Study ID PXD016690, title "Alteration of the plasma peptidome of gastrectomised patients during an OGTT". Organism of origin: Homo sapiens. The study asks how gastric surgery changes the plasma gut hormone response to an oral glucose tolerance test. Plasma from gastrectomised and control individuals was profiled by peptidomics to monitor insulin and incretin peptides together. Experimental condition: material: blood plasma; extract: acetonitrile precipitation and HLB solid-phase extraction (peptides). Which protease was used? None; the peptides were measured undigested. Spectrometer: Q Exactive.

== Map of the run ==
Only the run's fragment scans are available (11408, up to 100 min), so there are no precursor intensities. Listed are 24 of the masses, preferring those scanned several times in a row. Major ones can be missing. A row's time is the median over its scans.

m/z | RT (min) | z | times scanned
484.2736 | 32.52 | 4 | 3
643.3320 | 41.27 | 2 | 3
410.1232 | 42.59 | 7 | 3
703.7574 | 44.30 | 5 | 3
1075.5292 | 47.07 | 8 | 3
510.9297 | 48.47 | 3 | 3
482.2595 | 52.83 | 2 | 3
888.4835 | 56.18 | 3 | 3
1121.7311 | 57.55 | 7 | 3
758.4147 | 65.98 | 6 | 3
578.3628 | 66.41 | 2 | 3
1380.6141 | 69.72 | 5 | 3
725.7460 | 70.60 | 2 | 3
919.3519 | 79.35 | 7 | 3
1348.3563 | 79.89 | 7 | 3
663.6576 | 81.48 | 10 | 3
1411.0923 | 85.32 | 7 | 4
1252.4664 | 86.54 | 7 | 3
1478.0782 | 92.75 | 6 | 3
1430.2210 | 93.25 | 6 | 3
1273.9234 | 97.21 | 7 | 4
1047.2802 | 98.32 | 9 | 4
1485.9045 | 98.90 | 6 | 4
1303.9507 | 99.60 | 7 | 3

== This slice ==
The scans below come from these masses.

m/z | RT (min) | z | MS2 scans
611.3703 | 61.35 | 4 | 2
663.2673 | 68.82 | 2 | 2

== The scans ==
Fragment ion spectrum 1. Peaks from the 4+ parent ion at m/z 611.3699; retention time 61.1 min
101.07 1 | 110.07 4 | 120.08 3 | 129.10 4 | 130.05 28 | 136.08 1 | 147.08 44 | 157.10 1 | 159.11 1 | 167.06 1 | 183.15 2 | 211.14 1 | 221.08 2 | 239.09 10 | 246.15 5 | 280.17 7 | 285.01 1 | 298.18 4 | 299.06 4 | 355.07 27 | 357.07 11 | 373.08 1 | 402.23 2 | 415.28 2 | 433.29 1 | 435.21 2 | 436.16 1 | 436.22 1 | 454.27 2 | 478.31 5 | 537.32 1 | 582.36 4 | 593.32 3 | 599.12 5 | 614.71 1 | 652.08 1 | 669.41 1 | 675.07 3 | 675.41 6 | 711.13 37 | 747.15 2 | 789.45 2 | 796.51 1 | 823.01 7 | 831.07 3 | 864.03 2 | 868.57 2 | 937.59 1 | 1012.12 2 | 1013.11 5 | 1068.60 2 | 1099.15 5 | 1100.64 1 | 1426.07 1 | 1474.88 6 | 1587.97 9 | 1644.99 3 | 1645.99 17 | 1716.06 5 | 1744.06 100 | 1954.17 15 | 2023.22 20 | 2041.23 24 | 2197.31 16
Ions assigned: 147.08 y1, 246.15 y2, 402.23 y4, 868.57 b7, 478.31 b8++, 669.41 b12++, 1474.88 b13, 1587.97 b14, 1644.99 b15, 823.01 b15++, 1744.06 b16, 1954.17 b18, 652.08 b18+++, 2041.23 b19, 2197.31 b21, 1099.15 b21++, 130.05 y1-NH3, 1100.64 y21-NH3++, 937.59 b8-H2O, 864.03 b16-NH3++, 2023.22 b19-H2O, 1012.12 b19-H2O++, 1716.06 a16, 129.10 internal GV-CO, 157.10 internal GV, 183.15 internal PL-CO, 211.14 internal PL, 280.17 internal PLS-H2O, 298.18 internal PLS, 454.27 internal PLSVG, 101.07 immonium Q, 110.07 immonium H, 120.08 immonium F
Peptide: KPRLLLFSPSVVHLGVPLSVGVQ (99%)

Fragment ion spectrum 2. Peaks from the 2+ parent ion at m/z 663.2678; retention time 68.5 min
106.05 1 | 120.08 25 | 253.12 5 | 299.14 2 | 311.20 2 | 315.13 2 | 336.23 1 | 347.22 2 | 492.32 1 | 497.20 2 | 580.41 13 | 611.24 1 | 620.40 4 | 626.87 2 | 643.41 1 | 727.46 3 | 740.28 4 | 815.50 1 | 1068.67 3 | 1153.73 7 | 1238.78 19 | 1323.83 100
Ions assigned: 106.05 y1, 253.12 y2, 497.20 b5, 611.24 b6, 740.28 b7, 120.08 immonium F
Peptide: (-17.03)-QGVNDNEEGFFS (90%)

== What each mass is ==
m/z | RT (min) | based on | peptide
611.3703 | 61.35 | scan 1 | KPRLLLFSPSVVHLGVPLSVGVQ
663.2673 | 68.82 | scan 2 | (-17.03)-QGVNDNEEGFFS